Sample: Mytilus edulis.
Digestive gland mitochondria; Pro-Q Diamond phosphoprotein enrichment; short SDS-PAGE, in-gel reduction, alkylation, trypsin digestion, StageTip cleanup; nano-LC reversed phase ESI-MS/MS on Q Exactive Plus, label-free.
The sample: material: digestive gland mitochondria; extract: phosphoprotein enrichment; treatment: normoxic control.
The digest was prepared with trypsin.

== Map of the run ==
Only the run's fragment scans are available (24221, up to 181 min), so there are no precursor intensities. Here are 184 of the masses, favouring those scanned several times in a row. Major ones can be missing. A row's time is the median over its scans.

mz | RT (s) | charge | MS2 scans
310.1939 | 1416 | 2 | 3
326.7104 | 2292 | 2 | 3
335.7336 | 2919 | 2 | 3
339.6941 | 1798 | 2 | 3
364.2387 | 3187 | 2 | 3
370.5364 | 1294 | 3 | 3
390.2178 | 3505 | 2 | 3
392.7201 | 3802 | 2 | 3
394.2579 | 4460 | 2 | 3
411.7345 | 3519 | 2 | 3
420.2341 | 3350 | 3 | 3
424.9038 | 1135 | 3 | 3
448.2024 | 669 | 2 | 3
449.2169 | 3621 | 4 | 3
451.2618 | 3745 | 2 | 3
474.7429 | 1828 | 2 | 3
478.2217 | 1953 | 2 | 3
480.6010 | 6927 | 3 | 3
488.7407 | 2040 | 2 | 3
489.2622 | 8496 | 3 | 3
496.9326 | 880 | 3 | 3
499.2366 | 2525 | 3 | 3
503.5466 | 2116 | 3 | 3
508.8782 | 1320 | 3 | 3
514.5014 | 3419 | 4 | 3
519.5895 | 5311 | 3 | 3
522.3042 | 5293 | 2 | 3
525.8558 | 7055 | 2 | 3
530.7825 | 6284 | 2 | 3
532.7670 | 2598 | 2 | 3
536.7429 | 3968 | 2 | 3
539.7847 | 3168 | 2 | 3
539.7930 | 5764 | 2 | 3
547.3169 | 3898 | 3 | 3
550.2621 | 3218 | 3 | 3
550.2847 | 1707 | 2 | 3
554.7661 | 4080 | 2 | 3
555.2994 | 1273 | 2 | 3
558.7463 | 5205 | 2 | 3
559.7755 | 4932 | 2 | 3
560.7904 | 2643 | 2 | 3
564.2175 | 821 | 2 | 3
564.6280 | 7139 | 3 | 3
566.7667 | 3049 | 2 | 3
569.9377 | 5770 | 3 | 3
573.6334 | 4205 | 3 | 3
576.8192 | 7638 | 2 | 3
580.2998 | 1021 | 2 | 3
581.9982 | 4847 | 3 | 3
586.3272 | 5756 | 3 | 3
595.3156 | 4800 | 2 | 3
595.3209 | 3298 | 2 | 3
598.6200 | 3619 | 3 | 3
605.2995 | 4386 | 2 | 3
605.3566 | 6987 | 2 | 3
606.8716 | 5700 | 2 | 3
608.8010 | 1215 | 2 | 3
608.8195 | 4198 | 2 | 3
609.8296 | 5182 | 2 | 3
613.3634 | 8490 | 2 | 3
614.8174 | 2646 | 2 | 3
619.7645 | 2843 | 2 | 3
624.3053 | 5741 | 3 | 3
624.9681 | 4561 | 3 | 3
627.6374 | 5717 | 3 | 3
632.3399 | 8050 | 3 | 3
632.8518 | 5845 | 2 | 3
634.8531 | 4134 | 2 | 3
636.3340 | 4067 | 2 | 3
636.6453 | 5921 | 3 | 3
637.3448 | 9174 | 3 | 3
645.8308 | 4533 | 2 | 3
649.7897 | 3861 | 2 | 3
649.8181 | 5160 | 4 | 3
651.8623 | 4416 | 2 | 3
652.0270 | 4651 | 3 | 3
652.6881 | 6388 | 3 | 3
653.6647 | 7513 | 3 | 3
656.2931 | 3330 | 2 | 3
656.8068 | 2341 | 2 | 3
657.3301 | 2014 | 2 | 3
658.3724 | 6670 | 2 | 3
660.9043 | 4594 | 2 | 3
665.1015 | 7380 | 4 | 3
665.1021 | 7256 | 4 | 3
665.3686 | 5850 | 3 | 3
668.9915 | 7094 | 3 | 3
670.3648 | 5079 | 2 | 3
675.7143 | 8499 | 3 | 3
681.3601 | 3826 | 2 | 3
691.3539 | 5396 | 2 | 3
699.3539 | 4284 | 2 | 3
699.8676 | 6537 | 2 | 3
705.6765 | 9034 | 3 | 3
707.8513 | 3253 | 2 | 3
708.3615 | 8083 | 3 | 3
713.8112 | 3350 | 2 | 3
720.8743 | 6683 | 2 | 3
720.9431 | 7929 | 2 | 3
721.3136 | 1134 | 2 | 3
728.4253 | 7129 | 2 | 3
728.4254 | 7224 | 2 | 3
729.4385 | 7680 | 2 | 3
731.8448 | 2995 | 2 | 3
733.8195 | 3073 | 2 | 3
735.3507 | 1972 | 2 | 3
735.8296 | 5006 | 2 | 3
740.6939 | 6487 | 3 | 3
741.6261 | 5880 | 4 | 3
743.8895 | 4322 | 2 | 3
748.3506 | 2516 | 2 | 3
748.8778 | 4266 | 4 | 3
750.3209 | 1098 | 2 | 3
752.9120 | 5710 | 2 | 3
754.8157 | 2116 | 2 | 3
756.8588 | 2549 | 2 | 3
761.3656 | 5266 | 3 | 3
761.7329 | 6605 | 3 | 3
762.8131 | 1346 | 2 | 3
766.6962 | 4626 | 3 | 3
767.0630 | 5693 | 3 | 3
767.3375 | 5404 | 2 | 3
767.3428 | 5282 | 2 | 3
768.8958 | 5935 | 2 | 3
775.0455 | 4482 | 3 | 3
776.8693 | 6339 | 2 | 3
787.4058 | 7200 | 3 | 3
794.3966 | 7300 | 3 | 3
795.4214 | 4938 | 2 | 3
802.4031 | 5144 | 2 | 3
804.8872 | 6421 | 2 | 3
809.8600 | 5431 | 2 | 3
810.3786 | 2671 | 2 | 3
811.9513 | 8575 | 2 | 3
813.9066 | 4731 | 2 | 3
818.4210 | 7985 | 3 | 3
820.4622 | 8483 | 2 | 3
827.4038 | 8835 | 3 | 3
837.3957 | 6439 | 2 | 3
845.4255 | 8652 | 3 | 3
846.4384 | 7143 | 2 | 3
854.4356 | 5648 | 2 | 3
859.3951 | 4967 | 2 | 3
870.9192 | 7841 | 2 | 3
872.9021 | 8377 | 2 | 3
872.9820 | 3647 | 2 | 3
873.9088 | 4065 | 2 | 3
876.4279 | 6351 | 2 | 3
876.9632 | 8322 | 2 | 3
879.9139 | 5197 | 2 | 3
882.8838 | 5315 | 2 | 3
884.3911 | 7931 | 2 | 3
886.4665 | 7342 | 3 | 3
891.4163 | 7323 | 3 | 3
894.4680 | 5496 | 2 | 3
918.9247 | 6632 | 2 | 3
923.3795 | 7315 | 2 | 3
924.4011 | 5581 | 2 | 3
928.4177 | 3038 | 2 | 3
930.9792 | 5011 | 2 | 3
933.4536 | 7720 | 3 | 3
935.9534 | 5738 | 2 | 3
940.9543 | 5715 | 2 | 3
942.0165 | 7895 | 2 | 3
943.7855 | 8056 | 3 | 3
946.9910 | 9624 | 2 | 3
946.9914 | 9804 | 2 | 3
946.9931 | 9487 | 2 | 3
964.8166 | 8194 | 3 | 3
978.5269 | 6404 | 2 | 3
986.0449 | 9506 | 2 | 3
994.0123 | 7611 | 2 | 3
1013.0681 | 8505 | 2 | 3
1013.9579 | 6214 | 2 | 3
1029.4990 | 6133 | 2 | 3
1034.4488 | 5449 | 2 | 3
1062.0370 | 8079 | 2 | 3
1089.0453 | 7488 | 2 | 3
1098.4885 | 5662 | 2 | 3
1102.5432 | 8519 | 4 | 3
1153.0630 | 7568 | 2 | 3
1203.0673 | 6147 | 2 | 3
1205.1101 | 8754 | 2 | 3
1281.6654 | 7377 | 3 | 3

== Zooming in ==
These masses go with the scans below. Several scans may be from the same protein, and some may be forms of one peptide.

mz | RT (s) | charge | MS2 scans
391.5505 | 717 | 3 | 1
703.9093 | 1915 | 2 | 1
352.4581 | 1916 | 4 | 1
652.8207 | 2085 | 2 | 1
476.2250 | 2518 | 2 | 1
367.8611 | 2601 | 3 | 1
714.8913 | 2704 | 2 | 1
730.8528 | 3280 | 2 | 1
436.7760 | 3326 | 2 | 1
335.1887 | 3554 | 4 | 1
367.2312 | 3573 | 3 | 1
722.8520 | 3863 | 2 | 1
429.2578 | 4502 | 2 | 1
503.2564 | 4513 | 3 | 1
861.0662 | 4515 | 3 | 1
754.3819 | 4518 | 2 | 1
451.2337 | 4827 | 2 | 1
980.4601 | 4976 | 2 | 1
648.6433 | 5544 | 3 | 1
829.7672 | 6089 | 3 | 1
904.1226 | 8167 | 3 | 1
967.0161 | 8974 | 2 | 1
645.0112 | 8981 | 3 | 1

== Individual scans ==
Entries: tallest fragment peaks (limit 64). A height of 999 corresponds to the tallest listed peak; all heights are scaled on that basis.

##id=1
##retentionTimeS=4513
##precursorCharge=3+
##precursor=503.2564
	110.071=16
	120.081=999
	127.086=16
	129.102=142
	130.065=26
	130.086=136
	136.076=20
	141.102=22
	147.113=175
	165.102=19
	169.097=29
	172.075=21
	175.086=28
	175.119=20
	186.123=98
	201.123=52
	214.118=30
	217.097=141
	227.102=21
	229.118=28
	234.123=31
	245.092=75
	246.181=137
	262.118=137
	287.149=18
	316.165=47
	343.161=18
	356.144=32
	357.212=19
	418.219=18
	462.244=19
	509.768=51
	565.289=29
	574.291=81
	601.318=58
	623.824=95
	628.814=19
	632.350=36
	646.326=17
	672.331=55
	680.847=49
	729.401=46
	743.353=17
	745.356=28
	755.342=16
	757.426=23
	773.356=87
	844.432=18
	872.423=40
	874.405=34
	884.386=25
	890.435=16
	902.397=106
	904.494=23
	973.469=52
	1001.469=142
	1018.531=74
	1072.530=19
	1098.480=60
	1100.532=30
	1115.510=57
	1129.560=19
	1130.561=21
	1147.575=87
Peak identities: 147.11 -> y1 +K, 246.18 -> y2 +V, 601.32 -> y5 +PEE, 757.43 -> y6 +R, 904.49 -> y7 +F, 1018.53 -> y8 +N, 509.77 -> y8++, 1147.58 -> y9 +E, 574.29 -> y9++, 623.82 -> y10++ +V, 680.85 -> y11++ +N, 262.12 -> b2 +FN, 129.10 -> y1-H2O, 130.09 -> y1-NH3, 357.21 -> y3-H2O, 1129.56 -> y9-H2O, 565.29 -> y9-H2O++, 245.09 -> b2-NH3, 234.12 -> a2, 186.12 -> internal NV-CO, 201.12 -> internal VE-CO, 214.12 -> internal NV, 227.10 -> internal PE, 229.12 -> internal VE, 343.16 -> internal NVE, 356.14 -> internal PEE, 418.22 -> internal NFR, 120.08 -> immonium F, 1130.56 -> y9-H2O isotope
Putative peptide: FNVENFRPEEVK
How sure: 0.99
From: SHSP domain-containing protein (MEDL_36713, A0A8S3SYN5)

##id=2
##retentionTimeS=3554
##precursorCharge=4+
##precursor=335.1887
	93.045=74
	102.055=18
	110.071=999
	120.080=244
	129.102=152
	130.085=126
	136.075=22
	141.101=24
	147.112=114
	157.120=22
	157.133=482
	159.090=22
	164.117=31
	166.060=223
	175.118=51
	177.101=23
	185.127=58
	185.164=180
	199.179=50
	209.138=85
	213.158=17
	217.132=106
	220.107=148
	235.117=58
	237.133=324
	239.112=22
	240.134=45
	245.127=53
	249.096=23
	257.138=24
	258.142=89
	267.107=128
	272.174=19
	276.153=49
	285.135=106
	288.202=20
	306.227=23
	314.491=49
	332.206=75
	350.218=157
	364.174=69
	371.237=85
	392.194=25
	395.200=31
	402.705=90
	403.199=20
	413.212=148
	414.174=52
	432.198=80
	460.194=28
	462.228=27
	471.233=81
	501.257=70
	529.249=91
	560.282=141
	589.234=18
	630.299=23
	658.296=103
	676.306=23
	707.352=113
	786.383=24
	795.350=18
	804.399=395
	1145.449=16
Peak identities: 147.11 -> y1 +K, 276.15 -> y2 +E, 413.21 -> y3 +H, 560.28 -> y4 +F, 707.35 -> y5 +F, 804.40 -> y6 +P, 402.71 -> y6++, 471.23 -> y7++ +H, 314.49 -> y7+++, 185.13 -> b2 +AI, 129.10 -> y1-H2O, 130.09 -> y1-NH3, 258.14 -> y2-H2O, 395.20 -> y3-H2O, 786.38 -> y6-H2O, 462.23 -> y7-H2O++, 157.13 -> a2, 185.16 -> internal LV-CO, 209.14 -> internal VH-CO, 213.16 -> internal LV, 217.13 -> internal PF-CO, 235.12 -> internal HP, 237.13 -> internal VH, 239.11 -> internal HE-CO, 245.13 -> internal PF, 249.10 -> internal HE-H2O, 257.14 -> internal FH-CO, 267.11 -> internal HE, 285.14 -> internal FH, 350.22 -> internal LVH, 392.19 -> internal PFF, 414.17 -> internal FHE, 432.20 -> internal FFH, 529.25 -> internal HPFF, 658.30 -> internal PFFHE, 102.06 -> immonium E, 110.07 -> immonium H, 120.08 -> immonium F
Putative peptide: AILVHPFFHEK
How sure: 0.99
From: Protein kinase C (MEDL_35234, A0A8S3SYU1)

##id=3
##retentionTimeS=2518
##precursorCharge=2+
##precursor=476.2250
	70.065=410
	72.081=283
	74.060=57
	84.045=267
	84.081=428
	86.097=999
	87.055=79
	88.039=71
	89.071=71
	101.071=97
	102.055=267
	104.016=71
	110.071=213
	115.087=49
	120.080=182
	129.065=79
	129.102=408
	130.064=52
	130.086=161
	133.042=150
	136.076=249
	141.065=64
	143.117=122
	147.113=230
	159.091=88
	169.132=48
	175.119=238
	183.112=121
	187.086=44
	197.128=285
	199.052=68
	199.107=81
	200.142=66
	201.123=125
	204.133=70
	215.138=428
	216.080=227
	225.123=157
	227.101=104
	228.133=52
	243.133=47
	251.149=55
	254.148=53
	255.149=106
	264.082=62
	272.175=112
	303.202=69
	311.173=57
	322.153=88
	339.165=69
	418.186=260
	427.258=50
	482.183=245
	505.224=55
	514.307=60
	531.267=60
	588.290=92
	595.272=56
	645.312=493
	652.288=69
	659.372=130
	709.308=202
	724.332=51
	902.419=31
Peak identities: 175.12 -> y1 +R, 322.15 -> y2 +M[Oxidation], 482.18 -> y3 +C[Carbamidomethyl], 595.27 -> y4 +L, 652.29 -> y5 +G, 709.31 -> y6 +G, 243.13 -> b2 +EL, 418.19 -> y3-CH4SO, 531.27 -> y4-CH4SO, 588.29 -> y5-CH4SO, 645.31 -> y6-CH4SO, 225.12 -> b2-H2O, 339.17 -> b4-H2O, 102.06 -> a1, 215.14 -> a2, 228.13 -> internal LGG, 84.05 -> immonium E-H2O, 86.10 -> immonium L/I, 133.04 -> immonium C(cam)
Putative peptide: ELGGLC[Carbamidomethyl]M[Oxidation]R
How sure: 0.90

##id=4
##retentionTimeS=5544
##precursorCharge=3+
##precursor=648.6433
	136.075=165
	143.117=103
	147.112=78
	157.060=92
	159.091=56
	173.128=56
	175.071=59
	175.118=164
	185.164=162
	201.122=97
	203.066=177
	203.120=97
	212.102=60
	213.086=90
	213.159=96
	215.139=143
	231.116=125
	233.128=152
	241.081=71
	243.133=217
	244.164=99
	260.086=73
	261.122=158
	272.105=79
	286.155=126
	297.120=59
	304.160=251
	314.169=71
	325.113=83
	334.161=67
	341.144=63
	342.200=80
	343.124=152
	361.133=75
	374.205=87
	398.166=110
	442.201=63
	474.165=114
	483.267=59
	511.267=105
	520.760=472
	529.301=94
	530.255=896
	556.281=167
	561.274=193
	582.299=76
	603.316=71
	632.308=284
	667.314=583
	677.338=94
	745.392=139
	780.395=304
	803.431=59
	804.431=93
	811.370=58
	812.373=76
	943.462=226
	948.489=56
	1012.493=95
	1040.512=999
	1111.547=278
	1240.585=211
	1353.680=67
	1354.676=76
Peak identities: 175.12 -> y1 +R, 304.16 -> y2 +E, 530.26 -> y4 +PE, 667.31 -> y5 +H, 334.16 -> y5++, 780.40 -> y6 +L, 943.46 -> y7 +Y, 1040.51 -> y8 +P, 520.76 -> y8++, 1111.55 -> y9 +A, 556.28 -> y9++, 1240.59 -> y10 +E, 1353.68 -> y11 +L, 677.34 -> y11++, 203.07 -> b2 +SD, 260.09 -> b3 +G, 361.13 -> b4 +T, 286.16 -> y2-H2O, 343.12 -> b4-H2O, 474.17 -> b5-H2O, 175.07 -> a2, 185.16 -> internal VL-CO, 203.12 -> internal MV-CO, 213.16 -> internal VL, 215.14 -> internal LE-CO, 231.12 -> internal MV, 233.13 -> internal PY-CO, 243.13 -> internal LE, 261.12 -> internal PY, 314.17 -> internal LEA, 342.20 -> internal VLE, 374.21 -> internal PYL, 511.27 -> internal PYLH, 136.08 -> immonium Y, 1354.68 -> y11 isotope
Putative peptide: SDGTMVLEAPYLHPEER
How sure: 0.99
From: SHSP domain-containing protein (MEDL_36713, A0A8S3SYN5)

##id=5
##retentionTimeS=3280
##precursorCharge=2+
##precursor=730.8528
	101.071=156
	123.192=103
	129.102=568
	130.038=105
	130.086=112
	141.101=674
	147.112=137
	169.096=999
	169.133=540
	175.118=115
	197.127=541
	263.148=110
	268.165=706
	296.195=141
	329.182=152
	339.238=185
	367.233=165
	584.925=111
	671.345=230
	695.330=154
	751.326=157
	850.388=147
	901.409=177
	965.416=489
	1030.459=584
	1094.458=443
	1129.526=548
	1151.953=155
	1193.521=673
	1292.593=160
Peak identities: 147.11 -> y1 +K, 751.33 -> y6, 850.39 -> y7 +V, 965.42 -> y8 +D, 1094.46 -> y9 +E, 1193.52 -> y10 +V, 1292.59 -> y11 +V, 695.33 -> y12++ +P, 169.10 -> b2 +AP, 268.17 -> b3 +V, 367.23 -> b4 +V, 129.10 -> y1-H2O, 130.09 -> y1-NH3, 329.18 -> y3-NH3, 1030.46 -> y9-CH4SO, 1129.53 -> y10-CH4SO, 141.10 -> a2, 339.24 -> a4, 169.13 -> internal PV-CO, 197.13 -> internal PV, 296.20 -> internal PVV, 101.07 -> immonium Q
Putative peptide: APVVEDVEM[Oxidation]EQAK
How sure: 0.99
From: SHSP domain-containing protein (MEDL_36713, A0A8S3SYN5)

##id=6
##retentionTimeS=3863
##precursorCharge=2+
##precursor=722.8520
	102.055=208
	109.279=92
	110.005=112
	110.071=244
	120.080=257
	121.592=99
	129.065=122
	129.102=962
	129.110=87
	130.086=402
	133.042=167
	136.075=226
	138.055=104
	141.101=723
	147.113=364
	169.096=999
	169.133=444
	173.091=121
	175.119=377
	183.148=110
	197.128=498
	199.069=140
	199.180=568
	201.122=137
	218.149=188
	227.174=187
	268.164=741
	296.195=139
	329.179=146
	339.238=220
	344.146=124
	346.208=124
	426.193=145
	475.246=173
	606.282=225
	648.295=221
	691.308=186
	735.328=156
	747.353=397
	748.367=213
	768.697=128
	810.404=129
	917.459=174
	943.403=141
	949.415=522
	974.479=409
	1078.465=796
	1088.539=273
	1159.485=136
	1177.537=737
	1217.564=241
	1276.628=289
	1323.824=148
Compared with scan 5, the neutral mass is about 16.00 Da lighter. Shared peaks include that scan's b2, b3 and y1. Shifted by that mass: scan 5's y6 to 735.33, y8 to 949.42, y9 to 1078.47, y10 to 1177.54.
Peak identities: 147.11 -> y1 +K, 218.15 -> y2 +A, 346.21 -> y3 +Q, 475.25 -> y4 +E, 606.28 -> y5 +M, 735.33 -> y6 +E, 949.42 -> y8 +DV, 1078.47 -> y9 +E, 1177.54 -> y10 +V, 169.10 -> b2 +AP, 268.16 -> b3 +V, 129.10 -> y1-H2O, 130.09 -> y1-NH3, 201.12 -> y2-NH3, 329.18 -> y3-NH3, 141.10 -> a2, 169.13 -> internal PV-CO, 197.13 -> internal PV, 296.20 -> internal PVV, 344.15 -> internal VED, 102.06 -> immonium E
Putative peptide: APVVEDVEMEQAK
How sure: 0.99
From: SHSP domain-containing protein (MEDL_36713, A0A8S3SYN5)

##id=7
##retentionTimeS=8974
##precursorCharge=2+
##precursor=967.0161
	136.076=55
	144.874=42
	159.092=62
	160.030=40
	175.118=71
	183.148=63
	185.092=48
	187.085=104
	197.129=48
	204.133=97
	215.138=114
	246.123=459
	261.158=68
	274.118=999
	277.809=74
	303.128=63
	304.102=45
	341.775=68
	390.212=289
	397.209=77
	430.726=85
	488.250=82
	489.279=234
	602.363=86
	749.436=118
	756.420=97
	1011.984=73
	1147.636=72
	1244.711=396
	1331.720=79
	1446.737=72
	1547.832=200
Peak identities: 204.13 -> y2 +GK, 390.21 -> y3 +W, 489.28 -> y4 +V, 602.36 -> y5 +I, 749.44 -> y6 +F, 1147.64 -> y10, 1244.71 -> y11 +P, 1331.72 -> y12 +S, 274.12 -> b2 +SW, 488.25 -> b4 +IT, 246.12 -> a2, 185.09 -> internal SP, 197.13 -> internal IT-H2O, 215.14 -> internal IT, 261.16 -> internal FI, 303.13 -> internal TNS, 397.21 -> internal PIAD, 159.09 -> immonium W
Putative peptide: SWITNSPIADVFIVWGK
How sure: 0.99
From: glutaryl-CoA dehydrogenase (ETF) (MEDL_34585, A0A8S3SK48)

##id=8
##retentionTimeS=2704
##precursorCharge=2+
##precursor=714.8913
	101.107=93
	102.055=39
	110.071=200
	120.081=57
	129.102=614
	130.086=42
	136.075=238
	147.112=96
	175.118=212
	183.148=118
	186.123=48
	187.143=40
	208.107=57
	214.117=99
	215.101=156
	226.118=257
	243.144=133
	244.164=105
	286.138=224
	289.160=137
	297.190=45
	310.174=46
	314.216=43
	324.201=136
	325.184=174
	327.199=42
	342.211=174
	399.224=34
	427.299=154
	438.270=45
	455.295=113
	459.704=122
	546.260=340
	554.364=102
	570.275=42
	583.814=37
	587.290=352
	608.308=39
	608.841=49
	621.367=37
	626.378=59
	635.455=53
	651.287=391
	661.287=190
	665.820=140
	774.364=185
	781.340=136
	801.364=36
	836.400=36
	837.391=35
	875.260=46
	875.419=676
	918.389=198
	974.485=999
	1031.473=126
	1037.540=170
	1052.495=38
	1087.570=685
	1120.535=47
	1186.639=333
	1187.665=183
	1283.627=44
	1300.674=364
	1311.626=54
Peak identities: 175.12 -> y1 +R, 289.16 -> y2 +N, 546.26 -> y4 +QE, 661.29 -> y5 +D, 774.36 -> y6 +I, 875.42 -> y7 +T, 974.49 -> y8 +V, 1087.57 -> y9 +I, 1186.64 -> y10 +V, 1300.67 -> y11 +N, 243.14 -> b2 +KN, 342.21 -> b3 +V, 455.30 -> b4 +I, 554.36 -> b5 +V, 226.12 -> b2-NH3, 324.20 -> b3-H2O, 325.18 -> b3-NH3, 438.27 -> b4-NH3, 101.11 -> a1, 314.22 -> a3, 427.30 -> a4, 186.12 -> internal NV-CO, 214.12 -> internal NV, 327.20 -> internal NVI, 102.06 -> immonium E
Putative peptide: KNVIVTIDQENR
How sure: 0.99
From: ATPeV1E (MEDL_6893, A0A8S3Q8I9)

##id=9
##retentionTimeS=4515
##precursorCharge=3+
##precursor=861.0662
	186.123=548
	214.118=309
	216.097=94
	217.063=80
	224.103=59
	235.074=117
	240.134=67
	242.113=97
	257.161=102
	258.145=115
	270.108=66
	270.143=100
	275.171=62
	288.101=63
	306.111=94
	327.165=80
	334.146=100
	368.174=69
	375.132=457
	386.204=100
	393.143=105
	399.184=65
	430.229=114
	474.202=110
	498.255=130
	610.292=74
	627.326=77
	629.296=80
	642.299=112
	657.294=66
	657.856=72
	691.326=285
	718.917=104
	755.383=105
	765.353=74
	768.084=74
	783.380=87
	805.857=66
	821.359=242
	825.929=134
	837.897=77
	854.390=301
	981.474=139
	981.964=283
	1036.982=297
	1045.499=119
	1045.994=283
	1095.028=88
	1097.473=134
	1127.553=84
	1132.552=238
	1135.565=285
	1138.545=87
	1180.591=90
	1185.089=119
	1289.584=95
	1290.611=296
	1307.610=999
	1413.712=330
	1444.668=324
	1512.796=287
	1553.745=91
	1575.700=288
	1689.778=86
Peak identities: 275.17 -> y2 +QK, 691.33 -> y6, 854.39 -> y7 +Y, 1097.47 -> y9 +NE, 1307.61 -> y11 +PI, 1444.67 -> y12 +H, 1575.70 -> y13 +M, 837.90 -> y14++ +V, 981.47 -> y17++ +SSL, 1045.50 -> y18++ +Q, 1095.03 -> y19++ +V, 1138.55 -> y20++ +S, 306.11 -> b3 +SAM[Oxidation], 393.14 -> b4 +S, 257.16 -> y2-H2O, 258.15 -> y2-NH3, 386.20 -> y3-H2O, 1036.98 -> y18-NH3++, 242.11 -> b3-CH4SO, 288.10 -> b3-H2O, 375.13 -> b4-H2O, 474.20 -> b5-H2O, 216.10 -> internal QS, 217.06 -> internal M[Oxidation]S-H2O, 235.07 -> internal M[Oxidation]S, 334.15 -> internal M[Oxidation]SV, 368.17 -> internal VMH, 1045.99 -> y18++ isotope
Putative peptide: SAM[Oxidation]SVQSSLVMHPINEYGTEEQK
How sure: 0.98
From: glutaryl-CoA dehydrogenase (ETF) (MEDL_34585, A0A8S3SK48)

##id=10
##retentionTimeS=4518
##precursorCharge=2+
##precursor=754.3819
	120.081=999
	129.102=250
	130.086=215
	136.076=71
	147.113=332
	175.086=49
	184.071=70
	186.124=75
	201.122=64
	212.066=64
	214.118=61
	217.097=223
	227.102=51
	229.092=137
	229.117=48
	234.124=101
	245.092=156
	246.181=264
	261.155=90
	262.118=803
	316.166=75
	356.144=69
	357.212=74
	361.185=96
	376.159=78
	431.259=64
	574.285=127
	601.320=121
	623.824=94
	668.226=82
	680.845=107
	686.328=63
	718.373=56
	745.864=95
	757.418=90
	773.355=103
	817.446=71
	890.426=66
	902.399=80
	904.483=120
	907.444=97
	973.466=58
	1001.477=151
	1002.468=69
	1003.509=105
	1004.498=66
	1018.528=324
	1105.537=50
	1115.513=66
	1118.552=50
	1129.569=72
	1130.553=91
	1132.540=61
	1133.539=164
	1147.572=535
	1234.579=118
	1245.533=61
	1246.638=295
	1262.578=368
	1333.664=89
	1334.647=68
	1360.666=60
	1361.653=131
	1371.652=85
The same neutral mass as scan 1, at another charge and at about the same time. Shared peaks include that scan's y5, y6, y7, y8, y9, y9++, y10++ and y11++.
Peak identities: 147.11 -> y1 +K, 246.18 -> y2 +V, 601.32 -> y5 +PEE, 757.42 -> y6 +R, 904.48 -> y7 +F, 1018.53 -> y8 +N, 1147.57 -> y9 +E, 574.29 -> y9++, 1246.64 -> y10 +V, 623.82 -> y10++, 680.85 -> y11++ +N, 262.12 -> b2 +FN, 361.19 -> b3 +V, 907.44 -> b7, 1004.50 -> b8 +P, 1133.54 -> b9 +E, 1262.58 -> b10 +E, 1361.65 -> b11 +V, 129.10 -> y1-H2O, 130.09 -> y1-NH3, 357.21 -> y3-H2O, 1129.57 -> y9-H2O, 1130.55 -> y9-NH3, 245.09 -> b2-NH3, 1115.51 -> b9-H2O, 234.12 -> a2, 1105.54 -> a9, 1234.58 -> a10, 745.86 -> p-NH3++, 186.12 -> internal NV-CO, 201.12 -> internal VE-CO, 214.12 -> internal NV, 227.10 -> internal PE, 229.12 -> internal VE, 356.14 -> internal PEE, 120.08 -> immonium F
Putative peptide: FNVENFRPEEVK
How sure: 0.99
From: SHSP domain-containing protein (MEDL_36713, A0A8S3SYN5)

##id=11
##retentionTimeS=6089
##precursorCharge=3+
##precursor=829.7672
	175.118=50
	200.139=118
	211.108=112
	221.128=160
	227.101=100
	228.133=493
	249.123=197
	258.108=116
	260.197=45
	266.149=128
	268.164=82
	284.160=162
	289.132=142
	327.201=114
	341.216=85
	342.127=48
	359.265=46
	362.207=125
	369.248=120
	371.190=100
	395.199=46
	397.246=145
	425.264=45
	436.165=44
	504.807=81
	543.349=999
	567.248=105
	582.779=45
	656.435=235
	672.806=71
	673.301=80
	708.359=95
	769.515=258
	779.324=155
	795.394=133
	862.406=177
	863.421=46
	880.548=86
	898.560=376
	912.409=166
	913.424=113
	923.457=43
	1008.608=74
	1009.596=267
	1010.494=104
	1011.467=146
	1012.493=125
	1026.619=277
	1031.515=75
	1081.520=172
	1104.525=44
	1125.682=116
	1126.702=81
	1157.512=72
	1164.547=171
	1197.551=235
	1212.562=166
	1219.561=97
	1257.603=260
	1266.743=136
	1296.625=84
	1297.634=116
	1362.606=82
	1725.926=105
Peak identities: 260.20 -> y2 +IK, 359.27 -> y3 +V, 543.35 -> y5 +PS, 656.44 -> y6 +L, 769.52 -> y7 +L, 898.56 -> y8 +E, 1026.62 -> y9 +Q, 1125.68 -> y10 +V, 1725.93 -> y16, 228.13 -> b2 +VQ, 327.20 -> b3 +V, 1362.61 -> b12, 880.55 -> y8-H2O, 1008.61 -> y9-H2O, 1009.60 -> y9-NH3, 504.81 -> y9-H2O++, 1266.74 -> y12-NH3, 211.11 -> b2-NH3, 672.81 -> b12-H2O++, 673.30 -> b12-NH3++, 1012.49 -> b18-H2O++, 200.14 -> a2, 227.10 -> internal PE, 258.11 -> internal QE, 266.15 -> internal PSV-H2O, 284.16 -> internal PSV, 289.13 -> internal C[Carbamidomethyl]K, 342.13 -> internal PED, 371.19 -> internal QEL, 397.25 -> internal LPSV, 436.17 -> internal M[Oxidation]C[Carbamidomethyl]K
Putative peptide: VQVM[Oxidation]C[Carbamidomethyl]KPEDTSAVQELLPSVIK
How sure: 0.99
From: ATPeV1E (MEDL_6893, A0A8S3Q8I9)

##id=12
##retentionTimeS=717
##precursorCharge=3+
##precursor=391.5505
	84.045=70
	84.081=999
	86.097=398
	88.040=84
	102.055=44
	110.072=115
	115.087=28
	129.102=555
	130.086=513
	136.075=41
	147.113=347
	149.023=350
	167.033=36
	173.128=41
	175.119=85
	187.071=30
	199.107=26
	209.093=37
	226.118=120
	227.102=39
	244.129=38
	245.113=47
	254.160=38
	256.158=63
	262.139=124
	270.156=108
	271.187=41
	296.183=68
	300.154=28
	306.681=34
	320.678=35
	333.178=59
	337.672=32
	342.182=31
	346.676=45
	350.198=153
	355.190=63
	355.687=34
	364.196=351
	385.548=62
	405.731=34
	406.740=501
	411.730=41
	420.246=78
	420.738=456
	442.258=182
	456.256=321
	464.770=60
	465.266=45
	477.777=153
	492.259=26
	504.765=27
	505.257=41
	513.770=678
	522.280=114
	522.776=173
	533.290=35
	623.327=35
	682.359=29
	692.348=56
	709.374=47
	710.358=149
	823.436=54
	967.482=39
Peak identities: 147.11 -> y1 +K, 262.14 -> y2 +D, 333.18 -> y3 +A, 533.29 -> y5 +SL, 270.16 -> b4++, 320.68 -> b5++ +T, 364.20 -> b6++ +S, 420.74 -> b7++ +L, 456.26 -> b8++ +A, 513.77 -> b9++ +D, 129.10 -> y1-H2O, 130.09 -> y1-NH3, 244.13 -> y2-H2O, 245.11 -> y2-NH3, 296.18 -> b2-NH3, 522.28 -> b4-NH3, 623.33 -> b5-NH3, 709.37 -> b6-H2O, 710.36 -> b6-NH3, 355.19 -> b6-H2O++, 823.44 -> b7-NH3, 411.73 -> b7-H2O++, 504.77 -> b9-H2O++, 505.26 -> b9-NH3++, 385.55 -> p-H2O+++, 187.07 -> internal AD, 199.11 -> internal PE-CO, 209.09 -> internal PE-H2O, 227.10 -> internal PE, 254.16 -> internal RP, 300.15 -> internal LAD, 84.05 -> immonium E-H2O, 84.08 -> immonium K-NH3, 86.10 -> immonium L/I, 88.04 -> immonium D, 102.06 -> immonium E
Putative peptide: RRPETSLADK
How sure: 0.99
From: SHSP domain-containing protein (MEDL_36713, A0A8S3SYN5)

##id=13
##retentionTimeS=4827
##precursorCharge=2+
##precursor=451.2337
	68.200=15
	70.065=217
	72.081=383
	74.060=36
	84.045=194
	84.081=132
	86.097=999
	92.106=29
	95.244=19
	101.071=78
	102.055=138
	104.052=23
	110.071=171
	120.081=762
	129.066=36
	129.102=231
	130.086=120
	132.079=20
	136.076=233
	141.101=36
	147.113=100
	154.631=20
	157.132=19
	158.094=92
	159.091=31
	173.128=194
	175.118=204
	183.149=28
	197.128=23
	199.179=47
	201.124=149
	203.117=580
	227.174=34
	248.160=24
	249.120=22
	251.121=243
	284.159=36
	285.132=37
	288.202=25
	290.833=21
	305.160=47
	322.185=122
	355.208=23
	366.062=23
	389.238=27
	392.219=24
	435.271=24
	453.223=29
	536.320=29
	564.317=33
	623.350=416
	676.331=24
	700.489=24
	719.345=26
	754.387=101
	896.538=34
Peak identities: 175.12 -> y1 +R, 322.19 -> y2 +F, 435.27 -> y3 +L, 536.32 -> y4 +T, 623.35 -> y5 +S, 754.39 -> y6 +M, 158.09 -> y1-NH3, 305.16 -> y2-NH3, 251.12 -> a2, 74.06 -> immonium T, 86.10 -> immonium L/I, 104.05 -> immonium M, 120.08 -> immonium F
Putative peptide: FMSTLFR
How sure: 0.99
From: Protein kinase C (MEDL_35234, A0A8S3SYU1)

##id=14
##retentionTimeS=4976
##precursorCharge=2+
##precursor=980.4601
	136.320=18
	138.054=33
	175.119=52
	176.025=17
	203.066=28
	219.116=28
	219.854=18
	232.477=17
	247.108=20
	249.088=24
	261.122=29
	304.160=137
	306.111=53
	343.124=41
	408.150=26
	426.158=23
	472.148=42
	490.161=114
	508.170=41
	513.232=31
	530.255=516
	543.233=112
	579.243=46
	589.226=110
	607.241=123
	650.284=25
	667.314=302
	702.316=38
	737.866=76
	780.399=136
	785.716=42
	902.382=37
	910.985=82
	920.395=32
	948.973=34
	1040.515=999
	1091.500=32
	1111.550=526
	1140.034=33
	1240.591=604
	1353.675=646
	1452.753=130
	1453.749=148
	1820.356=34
Compared with scan 4, this peptide measures about 16.00 Da heavier. Shared peaks include scan 4's y2, y4, y5, y6, y8, y9, y10 and y11.
Peak identities: 175.12 -> y1 +R, 304.16 -> y2 +E, 530.26 -> y4 +PE, 667.31 -> y5 +H, 780.40 -> y6 +L, 1040.52 -> y8 +PY, 1111.55 -> y9 +A, 1240.59 -> y10 +E, 1353.68 -> y11 +L, 1452.75 -> y12 +V, 203.07 -> b2 +SD, 508.17 -> b5 +GTM[Oxidation], 607.24 -> b6 +V, 920.40 -> b9 +LEA, 513.23 -> y4-NH3, 650.28 -> y5-NH3, 343.12 -> b4-H2O, 490.16 -> b5-H2O, 589.23 -> b6-H2O, 702.32 -> b7-H2O, 902.38 -> b9-H2O, 579.24 -> a6, 249.09 -> internal TM[Oxidation], 261.12 -> internal PY, 306.11 -> internal GTM[Oxidation], 1453.75 -> y12 isotope
Putative peptide: SDGTM[Oxidation]VLEAPYLHPEER
How sure: 0.99
From: SHSP domain-containing protein (MEDL_36713, A0A8S3SYN5)

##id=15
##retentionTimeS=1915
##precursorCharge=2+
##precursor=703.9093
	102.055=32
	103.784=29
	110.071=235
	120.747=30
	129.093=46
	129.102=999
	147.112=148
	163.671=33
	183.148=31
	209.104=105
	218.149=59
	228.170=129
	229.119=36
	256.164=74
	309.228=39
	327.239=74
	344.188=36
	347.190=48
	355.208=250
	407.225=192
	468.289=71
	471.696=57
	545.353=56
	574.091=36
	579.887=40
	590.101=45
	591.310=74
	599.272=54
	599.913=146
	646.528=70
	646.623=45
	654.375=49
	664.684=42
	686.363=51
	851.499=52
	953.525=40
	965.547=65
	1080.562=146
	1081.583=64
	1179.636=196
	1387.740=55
Peak identities: 147.11 -> y1 +K, 218.15 -> y2 +A, 355.21 -> y3 +H, 468.29 -> y4 +I, 851.50 -> y8, 965.55 -> y9 +N, 1080.56 -> y10 +D, 1179.64 -> y11 +V, 654.38 -> y12++ +K, 228.17 -> b2 +VK, 327.24 -> b3 +V, 129.10 -> y1-H2O, 309.23 -> b3-H2O, 110.07 -> immonium H
Putative peptide: VKVDNGNVIIHAK
How sure: 0.99
From: SHSP domain-containing protein (MEDL_36713, A0A8S3SYN5)

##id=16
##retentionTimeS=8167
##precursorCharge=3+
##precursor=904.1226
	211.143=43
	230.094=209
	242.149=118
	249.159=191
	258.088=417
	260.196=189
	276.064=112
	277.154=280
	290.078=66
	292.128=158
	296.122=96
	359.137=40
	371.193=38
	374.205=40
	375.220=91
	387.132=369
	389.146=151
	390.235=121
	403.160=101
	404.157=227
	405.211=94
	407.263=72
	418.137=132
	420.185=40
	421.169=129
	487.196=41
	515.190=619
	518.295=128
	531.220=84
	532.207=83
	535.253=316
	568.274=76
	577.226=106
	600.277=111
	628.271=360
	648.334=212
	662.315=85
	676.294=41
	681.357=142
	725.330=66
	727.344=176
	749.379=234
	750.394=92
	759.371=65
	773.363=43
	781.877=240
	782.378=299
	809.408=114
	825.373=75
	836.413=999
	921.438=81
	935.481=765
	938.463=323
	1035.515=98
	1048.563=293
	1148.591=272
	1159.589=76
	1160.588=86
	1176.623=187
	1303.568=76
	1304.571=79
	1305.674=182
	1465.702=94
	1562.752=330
Peak identities: 260.20 -> y2 +IK, 375.22 -> y3 +D, 535.25 -> y4 +C[Carbamidomethyl], 648.33 -> y5 +L, 749.38 -> y6 +T, 836.41 -> y7 +S, 935.48 -> y8 +V, 1048.56 -> y9 +L, 1176.62 -> y10 +Q, 1305.67 -> y11 +E, 1465.70 -> y12 +C[Carbamidomethyl], 1562.75 -> y13 +P, 781.88 -> y13++, 277.15 -> b2 +YL, 390.24 -> b3 +L, 518.30 -> b4 +Q, 681.36 -> b5 +Y, 809.41 -> b6 +Q, 938.46 -> b7 +E, 1035.52 -> b8 +P, 1148.59 -> b9 +I, 1159.59 -> y10-NH3, 773.36 -> y13-NH3++, 921.44 -> b7-NH3, 249.16 -> a2, 211.14 -> internal PI, 230.09 -> internal PC[Carbamidomethyl]-CO, 242.15 -> internal LQ, 258.09 -> internal PC[Carbamidomethyl], 276.06 -> internal C[Carbamidomethyl]D, 290.08 -> internal C[Carbamidomethyl]E, 292.13 -> internal QY, 371.19 -> internal EQL, 387.13 -> internal PC[Carbamidomethyl]E, 389.15 -> internal LC[Carbamidomethyl]D, 403.16 -> internal YQE-H2O, 405.21 -> internal LQY, 418.14 -> internal C[Carbamidomethyl]EQ, 420.19 -> internal QYQ, 421.17 -> internal YQE, 515.19 -> internal PC[Carbamidomethyl]EQ, 531.22 -> internal C[Carbamidomethyl]EQL, 628.27 -> internal PC[Carbamidomethyl]EQL, 725.33 -> internal PIPC[Carbamidomethyl]EQ, 727.34 -> internal PC[Carbamidomethyl]EQLV, 782.38 -> y13++ isotope, 1160.59 -> y10-NH3 isotope
Putative peptide: YLLQYQEPIPC[Carbamidomethyl]EQLVSTLC[Carbamidomethyl]DIK
How sure: 0.99
From: Proteasome subunit alpha type (MEDL_8808, A0A8S3QEN5)

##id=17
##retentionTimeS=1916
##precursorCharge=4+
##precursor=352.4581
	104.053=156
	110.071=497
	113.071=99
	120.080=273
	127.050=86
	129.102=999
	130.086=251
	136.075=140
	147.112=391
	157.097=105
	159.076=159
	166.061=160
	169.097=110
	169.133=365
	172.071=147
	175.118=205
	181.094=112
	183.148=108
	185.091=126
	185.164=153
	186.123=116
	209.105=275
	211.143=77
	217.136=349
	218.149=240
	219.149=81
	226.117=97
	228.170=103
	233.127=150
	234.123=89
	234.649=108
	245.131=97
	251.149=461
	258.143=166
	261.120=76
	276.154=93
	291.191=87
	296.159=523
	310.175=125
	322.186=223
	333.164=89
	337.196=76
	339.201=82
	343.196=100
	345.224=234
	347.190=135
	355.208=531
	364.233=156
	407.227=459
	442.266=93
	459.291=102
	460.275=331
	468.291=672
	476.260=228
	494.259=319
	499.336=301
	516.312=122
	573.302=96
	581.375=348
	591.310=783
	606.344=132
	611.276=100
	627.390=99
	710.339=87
The same neutral mass as scan 15, at another charge and at about the same time. Recurring here: that scan's b2, y1, y2, y3 and y4.
Peak identities: 147.11 -> y1 +K, 218.15 -> y2 +A, 355.21 -> y3 +H, 468.29 -> y4 +I, 234.65 -> y4++, 581.38 -> y5 +I, 291.19 -> y5++, 228.17 -> b2 +VK, 442.27 -> b4 +VD, 129.10 -> y1-H2O, 130.09 -> y1-NH3, 337.20 -> y3-H2O, 211.14 -> b2-NH3, 710.34 -> b7-NH3, 322.19 -> internal IHA, 343.20 -> internal KVD, 364.23 -> internal IIH, 110.07 -> immonium H
Putative peptide: VKVDNGNVIIHAK
How sure: 0.99
From: SHSP domain-containing protein (MEDL_36713, A0A8S3SYN5)

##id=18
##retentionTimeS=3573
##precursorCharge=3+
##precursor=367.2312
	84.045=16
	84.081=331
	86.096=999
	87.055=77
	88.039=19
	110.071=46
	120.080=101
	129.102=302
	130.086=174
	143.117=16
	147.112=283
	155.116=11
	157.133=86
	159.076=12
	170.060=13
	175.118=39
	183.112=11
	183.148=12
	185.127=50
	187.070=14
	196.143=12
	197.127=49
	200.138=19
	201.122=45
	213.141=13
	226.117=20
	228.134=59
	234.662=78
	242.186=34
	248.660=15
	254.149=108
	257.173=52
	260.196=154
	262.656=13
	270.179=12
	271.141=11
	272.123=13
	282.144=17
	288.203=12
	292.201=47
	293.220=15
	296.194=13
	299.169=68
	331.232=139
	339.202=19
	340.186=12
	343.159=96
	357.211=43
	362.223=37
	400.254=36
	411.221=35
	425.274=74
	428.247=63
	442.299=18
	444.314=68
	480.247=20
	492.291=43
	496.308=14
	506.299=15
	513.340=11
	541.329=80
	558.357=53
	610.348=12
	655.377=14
Peak identities: 147.11 -> y1 +K, 260.20 -> y2 +I, 331.23 -> y3 +A, 444.31 -> y4 +L, 558.36 -> y5 +N, 242.19 -> b2 +LK, 357.21 -> b3 +D, 428.25 -> b4 +A, 541.33 -> b5 +L, 655.38 -> b6 +N, 129.10 -> y1-H2O, 130.09 -> y1-NH3, 339.20 -> b3-H2O, 340.19 -> b3-NH3, 411.22 -> b4-NH3, 262.66 -> b5-NH3++, 400.25 -> a4, 513.34 -> a5, 157.13 -> internal AL-CO, 159.08 -> internal DA-CO, 185.13 -> internal AL, 187.07 -> internal DA, 200.14 -> internal LN-CO, 228.13 -> internal LN, 299.17 -> internal ALN, 84.08 -> immonium K-NH3, 86.10 -> immonium L/I, 87.06 -> immonium N, 88.04 -> immonium D
Putative peptide: LKDALNLAIK selected as M+1
How sure: 0.90
From: Proteasome subunit alpha type (MEDL_8808, A0A8S3QEN5)

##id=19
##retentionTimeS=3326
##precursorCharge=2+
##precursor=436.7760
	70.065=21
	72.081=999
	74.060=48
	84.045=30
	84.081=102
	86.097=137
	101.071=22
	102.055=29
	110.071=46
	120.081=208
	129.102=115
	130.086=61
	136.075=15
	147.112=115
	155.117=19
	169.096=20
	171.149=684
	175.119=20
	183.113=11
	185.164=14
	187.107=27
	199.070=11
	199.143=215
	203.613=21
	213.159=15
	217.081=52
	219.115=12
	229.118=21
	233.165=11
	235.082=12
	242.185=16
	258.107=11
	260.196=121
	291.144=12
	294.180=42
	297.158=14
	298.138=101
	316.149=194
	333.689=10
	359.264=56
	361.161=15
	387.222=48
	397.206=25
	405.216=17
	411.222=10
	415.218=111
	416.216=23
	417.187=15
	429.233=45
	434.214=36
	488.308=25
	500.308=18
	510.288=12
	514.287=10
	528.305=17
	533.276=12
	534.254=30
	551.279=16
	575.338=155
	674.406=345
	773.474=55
Peak identities: 147.11 -> y1 +K, 575.34 -> y5, 674.41 -> y6 +V, 773.47 -> y7 +V, 199.14 -> b2 +VV, 129.10 -> y1-H2O, 130.09 -> y1-NH3, 171.15 -> a2, 185.16 -> internal VL-CO, 213.16 -> internal VL, 298.14 -> internal TVD-H2O, 316.15 -> internal TVD, 429.23 -> internal LTVD, 72.08 -> immonium V, 74.06 -> immonium T, 84.08 -> immonium K-NH3, 86.10 -> immonium L/I
Putative peptide: VVVLTVDK
How sure: 0.60
Alternatives: VESIALIK (0.10); anything else (0.30)
The evidence is split between these peptides.
From: Nucleotide-diphospho-sugar transferase domain-containing protein (MEDL_58460, A0A8S3UZ07), if the peptide is right

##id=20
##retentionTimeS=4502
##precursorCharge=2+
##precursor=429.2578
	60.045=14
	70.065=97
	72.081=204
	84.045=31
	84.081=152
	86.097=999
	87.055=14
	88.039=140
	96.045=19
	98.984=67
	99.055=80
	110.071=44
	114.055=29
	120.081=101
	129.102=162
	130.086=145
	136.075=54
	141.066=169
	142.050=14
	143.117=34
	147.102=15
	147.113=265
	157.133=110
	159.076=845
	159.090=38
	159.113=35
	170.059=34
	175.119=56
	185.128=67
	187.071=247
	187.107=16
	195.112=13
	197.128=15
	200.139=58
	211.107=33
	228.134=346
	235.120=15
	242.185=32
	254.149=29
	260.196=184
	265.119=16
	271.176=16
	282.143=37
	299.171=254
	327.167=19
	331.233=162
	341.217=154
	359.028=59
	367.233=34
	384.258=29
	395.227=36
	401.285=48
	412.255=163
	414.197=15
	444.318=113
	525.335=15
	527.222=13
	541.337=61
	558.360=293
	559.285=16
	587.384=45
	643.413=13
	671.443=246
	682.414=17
Peak identities: 147.11 -> y1 +K, 260.20 -> y2 +I, 331.23 -> y3 +A, 444.32 -> y4 +L, 558.36 -> y5 +N, 671.44 -> y6 +L, 187.07 -> b2 +DA, 414.20 -> b4 +LN, 129.10 -> y1-H2O, 130.09 -> y1-NH3, 242.19 -> y2-H2O, 541.34 -> y5-NH3, 282.14 -> b3-H2O, 88.04 -> a1, 159.08 -> a2, 157.13 -> internal AL-CO, 185.13 -> internal AL, 200.14 -> internal LN-CO, 228.13 -> internal LN, 299.17 -> internal ALN, 341.22 -> internal LNL, 412.26 -> internal ALNL, 84.08 -> immonium K-NH3, 86.10 -> immonium L/I, 87.06 -> immonium N
Putative peptide: DALNLAIK
How sure: 0.98
From: Proteasome subunit alpha type (MEDL_8808, A0A8S3QEN5)

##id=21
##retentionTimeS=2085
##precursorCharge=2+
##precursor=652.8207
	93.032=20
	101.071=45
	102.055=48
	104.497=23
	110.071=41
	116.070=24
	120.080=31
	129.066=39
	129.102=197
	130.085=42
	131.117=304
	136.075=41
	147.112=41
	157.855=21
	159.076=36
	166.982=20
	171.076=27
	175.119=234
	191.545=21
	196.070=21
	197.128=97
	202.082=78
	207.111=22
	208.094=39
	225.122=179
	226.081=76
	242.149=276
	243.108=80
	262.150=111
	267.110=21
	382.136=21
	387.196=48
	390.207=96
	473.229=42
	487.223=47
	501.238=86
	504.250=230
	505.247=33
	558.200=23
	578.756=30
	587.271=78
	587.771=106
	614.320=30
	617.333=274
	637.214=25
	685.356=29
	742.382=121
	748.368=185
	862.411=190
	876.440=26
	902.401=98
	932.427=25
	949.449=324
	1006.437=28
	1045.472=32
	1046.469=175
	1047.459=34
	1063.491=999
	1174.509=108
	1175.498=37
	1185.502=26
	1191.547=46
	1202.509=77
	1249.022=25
Peak identities: 175.12 -> y1 +R, 262.15 -> y2 +S, 390.21 -> y3 +Q, 504.25 -> y4 +N, 617.33 -> y5 +L, 748.37 -> y6 +M, 862.41 -> y7 +N, 949.45 -> y8 +S, 1063.49 -> y9 +N, 1191.55 -> y10 +Q, 242.15 -> b2 +IQ, 487.22 -> y4-NH3, 932.43 -> y8-NH3, 1045.47 -> y9-H2O, 1046.47 -> y9-NH3, 587.27 -> y10-H2O++, 225.12 -> b2-NH3, 202.08 -> internal NS, 243.11 -> internal QN, 101.07 -> immonium Q, 587.77 -> y10-H2O++ isotope
Putative peptide: IQNSNMLNQSR
How sure: 0.99
From: ATPeV1E (MEDL_6893, A0A8S3Q8I9)

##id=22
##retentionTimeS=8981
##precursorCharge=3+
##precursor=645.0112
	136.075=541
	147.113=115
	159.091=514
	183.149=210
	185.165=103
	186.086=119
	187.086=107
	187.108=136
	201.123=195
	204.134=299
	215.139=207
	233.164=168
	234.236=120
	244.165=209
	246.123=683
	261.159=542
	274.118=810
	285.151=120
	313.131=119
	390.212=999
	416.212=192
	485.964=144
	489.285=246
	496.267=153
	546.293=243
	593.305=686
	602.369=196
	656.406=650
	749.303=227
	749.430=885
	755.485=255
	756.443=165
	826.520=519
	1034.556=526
Same neutral mass as scan 7, at another charge and at about the same time. Recurring here: that scan's b2, y2, y3, y4, y5 and y6.
Peak identities: 147.11 -> y1 +K, 204.13 -> y2 +G, 390.21 -> y3 +W, 489.29 -> y4 +V, 602.37 -> y5 +I, 749.43 -> y6 +F, 1034.56 -> y9 +ADV, 274.12 -> b2 +SW, 187.11 -> y2-NH3, 246.12 -> a2, 215.14 -> internal IT, 233.16 -> internal FI-CO, 261.16 -> internal FI, 416.21 -> internal ITNS, 159.09 -> immonium W
Putative peptide: SWITNSPIADVFIVWGK
How sure: 0.99
From: glutaryl-CoA dehydrogenase (ETF) (MEDL_34585, A0A8S3SK48)

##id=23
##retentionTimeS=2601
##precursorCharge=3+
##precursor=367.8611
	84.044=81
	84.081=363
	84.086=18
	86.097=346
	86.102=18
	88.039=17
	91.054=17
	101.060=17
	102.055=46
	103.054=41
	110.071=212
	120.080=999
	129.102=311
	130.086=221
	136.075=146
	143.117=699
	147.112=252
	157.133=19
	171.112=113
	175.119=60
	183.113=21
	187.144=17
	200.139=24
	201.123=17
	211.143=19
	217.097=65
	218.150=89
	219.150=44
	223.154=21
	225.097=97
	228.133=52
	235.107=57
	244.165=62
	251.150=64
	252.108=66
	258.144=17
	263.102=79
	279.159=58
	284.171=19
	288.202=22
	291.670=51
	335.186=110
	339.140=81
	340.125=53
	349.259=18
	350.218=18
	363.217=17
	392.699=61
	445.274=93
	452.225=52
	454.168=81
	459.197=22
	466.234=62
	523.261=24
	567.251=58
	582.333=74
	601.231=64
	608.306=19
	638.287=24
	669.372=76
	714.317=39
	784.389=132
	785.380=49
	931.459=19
Peak identities: 147.11 -> y1 +K, 218.15 -> y2 +A, 445.27 -> y4 +NL, 582.33 -> y5 +H, 291.67 -> y5++, 335.19 -> y6++ +S, 784.39 -> y7 +D, 392.70 -> y7++, 931.46 -> y8 +F, 466.23 -> y8++, 171.11 -> b2 +AV, 129.10 -> y1-H2O, 130.09 -> y1-NH3, 200.14 -> y2-H2O, 201.12 -> y2-NH3, 143.12 -> a2, 225.10 -> internal SH, 228.13 -> internal NL, 235.11 -> internal FD-CO, 252.11 -> internal HN, 263.10 -> internal FD, 339.14 -> internal SHN, 340.13 -> internal DSH, 452.23 -> internal SHNL, 454.17 -> internal DSHN, 84.08 -> immonium K-NH3, 86.10 -> immonium L/I, 88.04 -> immonium D, 110.07 -> immonium H, 120.08 -> immonium F
Putative peptide: AVFDSHNLAK
How sure: 0.99
From: CYB561 (MEDL_63620, A0A8S3V1I4)

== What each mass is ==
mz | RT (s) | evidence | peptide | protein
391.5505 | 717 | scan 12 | RRPETSLADK | SHSP domain-containing protein (A0A8S3SYN5)
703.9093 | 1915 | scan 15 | VKVDNGNVIIHAK | SHSP domain-containing protein (A0A8S3SYN5)
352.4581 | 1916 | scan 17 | VKVDNGNVIIHAK | SHSP domain-containing protein (A0A8S3SYN5)
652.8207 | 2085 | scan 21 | IQNSNMLNQSR | ATPeV1E (A0A8S3Q8I9)
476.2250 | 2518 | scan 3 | ELGGLC[Carbamidomethyl]M[Oxidation]R | -
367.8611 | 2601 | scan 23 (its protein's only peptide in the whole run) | AVFDSHNLAK | CYB561 (A0A8S3V1I4) (rests on one peptide)
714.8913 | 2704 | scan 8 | KNVIVTIDQENR | ATPeV1E (A0A8S3Q8I9)
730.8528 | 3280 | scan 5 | APVVEDVEM[Oxidation]EQAK | SHSP domain-containing protein (A0A8S3SYN5)
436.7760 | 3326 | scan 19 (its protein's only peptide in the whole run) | VVVLTVDK (uncertain) | Nucleotide-diphospho-sugar transferase domain-containing protein (A0A8S3UZ07), if the peptide is right (rests on one peptide)
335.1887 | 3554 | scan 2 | AILVHPFFHEK | Protein kinase C (A0A8S3SYU1)
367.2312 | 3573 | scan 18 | LKDALNLAIK selected as M+1 | Proteasome subunit alpha type (A0A8S3QEN5)
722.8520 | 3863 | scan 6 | APVVEDVEMEQAK | SHSP domain-containing protein (A0A8S3SYN5)
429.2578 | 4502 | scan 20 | DALNLAIK | Proteasome subunit alpha type (A0A8S3QEN5)
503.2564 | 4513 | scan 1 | FNVENFRPEEVK | SHSP domain-containing protein (A0A8S3SYN5)
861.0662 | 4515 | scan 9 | SAM[Oxidation]SVQSSLVMHPINEYGTEEQK | glutaryl-CoA dehydrogenase (ETF) (A0A8S3SK48)
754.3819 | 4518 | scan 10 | FNVENFRPEEVK | SHSP domain-containing protein (A0A8S3SYN5)
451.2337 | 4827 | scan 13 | FMSTLFR | Protein kinase C (A0A8S3SYU1)
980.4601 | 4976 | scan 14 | SDGTM[Oxidation]VLEAPYLHPEER | SHSP domain-containing protein (A0A8S3SYN5)
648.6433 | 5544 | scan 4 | SDGTMVLEAPYLHPEER | SHSP domain-containing protein (A0A8S3SYN5)
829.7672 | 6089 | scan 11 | VQVM[Oxidation]C[Carbamidomethyl]KPEDTSAVQELLPSVIK | ATPeV1E (A0A8S3Q8I9)
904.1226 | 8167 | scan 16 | YLLQYQEPIPC[Carbamidomethyl]EQLVSTLC[Carbamidomethyl]DIK | Proteasome subunit alpha type (A0A8S3QEN5)
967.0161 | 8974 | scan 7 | SWITNSPIADVFIVWGK | glutaryl-CoA dehydrogenase (ETF) (A0A8S3SK48)
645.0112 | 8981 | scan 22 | SWITNSPIADVFIVWGK | glutaryl-CoA dehydrogenase (ETF) (A0A8S3SK48)

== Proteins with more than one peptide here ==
- Scans 1, 4, 5, 6, 10, 12, 14, 15 and 17: 5 peptides of SHSP domain-containing protein (MEDL_36713, A0A8S3SYN5). These scans cover residues 53-62, 80-92, 127-143, 167-178 and 234-246 of its 247 residues.
- Scans 2 and 13: 2 peptides of Protein kinase C (MEDL_35234, A0A8S3SYU1). These scans cover residues 174-180 and 627-637 of its 712 residues.
- Scans 7, 9 and 22: 2 peptides of glutaryl-CoA dehydrogenase (ETF) (MEDL_34585, A0A8S3SK48). These scans cover residues 137-159 and 209-225 of its 437 residues.
- Scans 8, 11 and 21: 3 peptides of ATPeV1E (MEDL_6893, A0A8S3Q8I9). These scans cover residues 70-80, 132-153 and 161-172 of its 179 residues.
- Scans 16, 18 and 20: 3 peptides of Proteasome subunit alpha type (MEDL_8808, A0A8S3QEN5). These scans cover residues 97-118 and 186-195 of its 255 residues.